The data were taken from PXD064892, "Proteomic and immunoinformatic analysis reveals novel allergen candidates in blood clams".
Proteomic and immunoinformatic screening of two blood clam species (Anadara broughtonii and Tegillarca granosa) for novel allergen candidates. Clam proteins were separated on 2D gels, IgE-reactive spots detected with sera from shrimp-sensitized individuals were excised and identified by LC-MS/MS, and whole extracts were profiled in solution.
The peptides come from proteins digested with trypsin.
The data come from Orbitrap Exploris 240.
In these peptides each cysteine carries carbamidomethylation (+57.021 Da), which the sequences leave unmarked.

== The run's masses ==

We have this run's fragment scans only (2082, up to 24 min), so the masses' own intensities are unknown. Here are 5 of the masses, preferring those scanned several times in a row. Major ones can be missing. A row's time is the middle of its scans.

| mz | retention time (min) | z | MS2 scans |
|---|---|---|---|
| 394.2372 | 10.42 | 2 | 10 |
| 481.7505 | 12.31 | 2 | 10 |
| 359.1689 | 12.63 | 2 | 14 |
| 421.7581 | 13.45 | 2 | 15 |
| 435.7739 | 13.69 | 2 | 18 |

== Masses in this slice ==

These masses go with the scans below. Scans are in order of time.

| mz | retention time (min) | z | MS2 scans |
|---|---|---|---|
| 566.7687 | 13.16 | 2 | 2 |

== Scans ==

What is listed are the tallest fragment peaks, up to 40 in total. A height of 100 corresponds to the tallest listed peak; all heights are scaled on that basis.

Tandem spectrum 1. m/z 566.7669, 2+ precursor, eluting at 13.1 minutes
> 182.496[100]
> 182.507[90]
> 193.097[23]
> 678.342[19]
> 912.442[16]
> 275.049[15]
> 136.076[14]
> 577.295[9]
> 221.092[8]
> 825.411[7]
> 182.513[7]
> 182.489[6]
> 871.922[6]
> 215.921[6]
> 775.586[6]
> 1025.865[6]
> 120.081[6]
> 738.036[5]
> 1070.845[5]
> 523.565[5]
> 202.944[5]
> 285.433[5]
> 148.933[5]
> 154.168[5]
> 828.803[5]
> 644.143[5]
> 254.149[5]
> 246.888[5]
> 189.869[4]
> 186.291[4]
Candidates:
#1 GYSFTTTAER [very likely, 85%]
Peak labels:
m/z 120.081: immonium F
m/z 136.076: immonium Y
m/z 193.097: a2
m/z 221.092: b2
m/z 577.295: y5
m/z 678.342: y6
m/z 825.411: y7
m/z 912.442: y8

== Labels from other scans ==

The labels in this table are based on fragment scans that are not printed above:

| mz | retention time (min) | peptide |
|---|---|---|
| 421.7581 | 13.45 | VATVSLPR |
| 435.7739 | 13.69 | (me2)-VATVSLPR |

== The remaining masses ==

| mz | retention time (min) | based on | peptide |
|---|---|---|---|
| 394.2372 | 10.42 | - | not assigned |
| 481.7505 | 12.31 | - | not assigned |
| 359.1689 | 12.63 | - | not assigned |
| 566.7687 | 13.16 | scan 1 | GYSFTTTAER |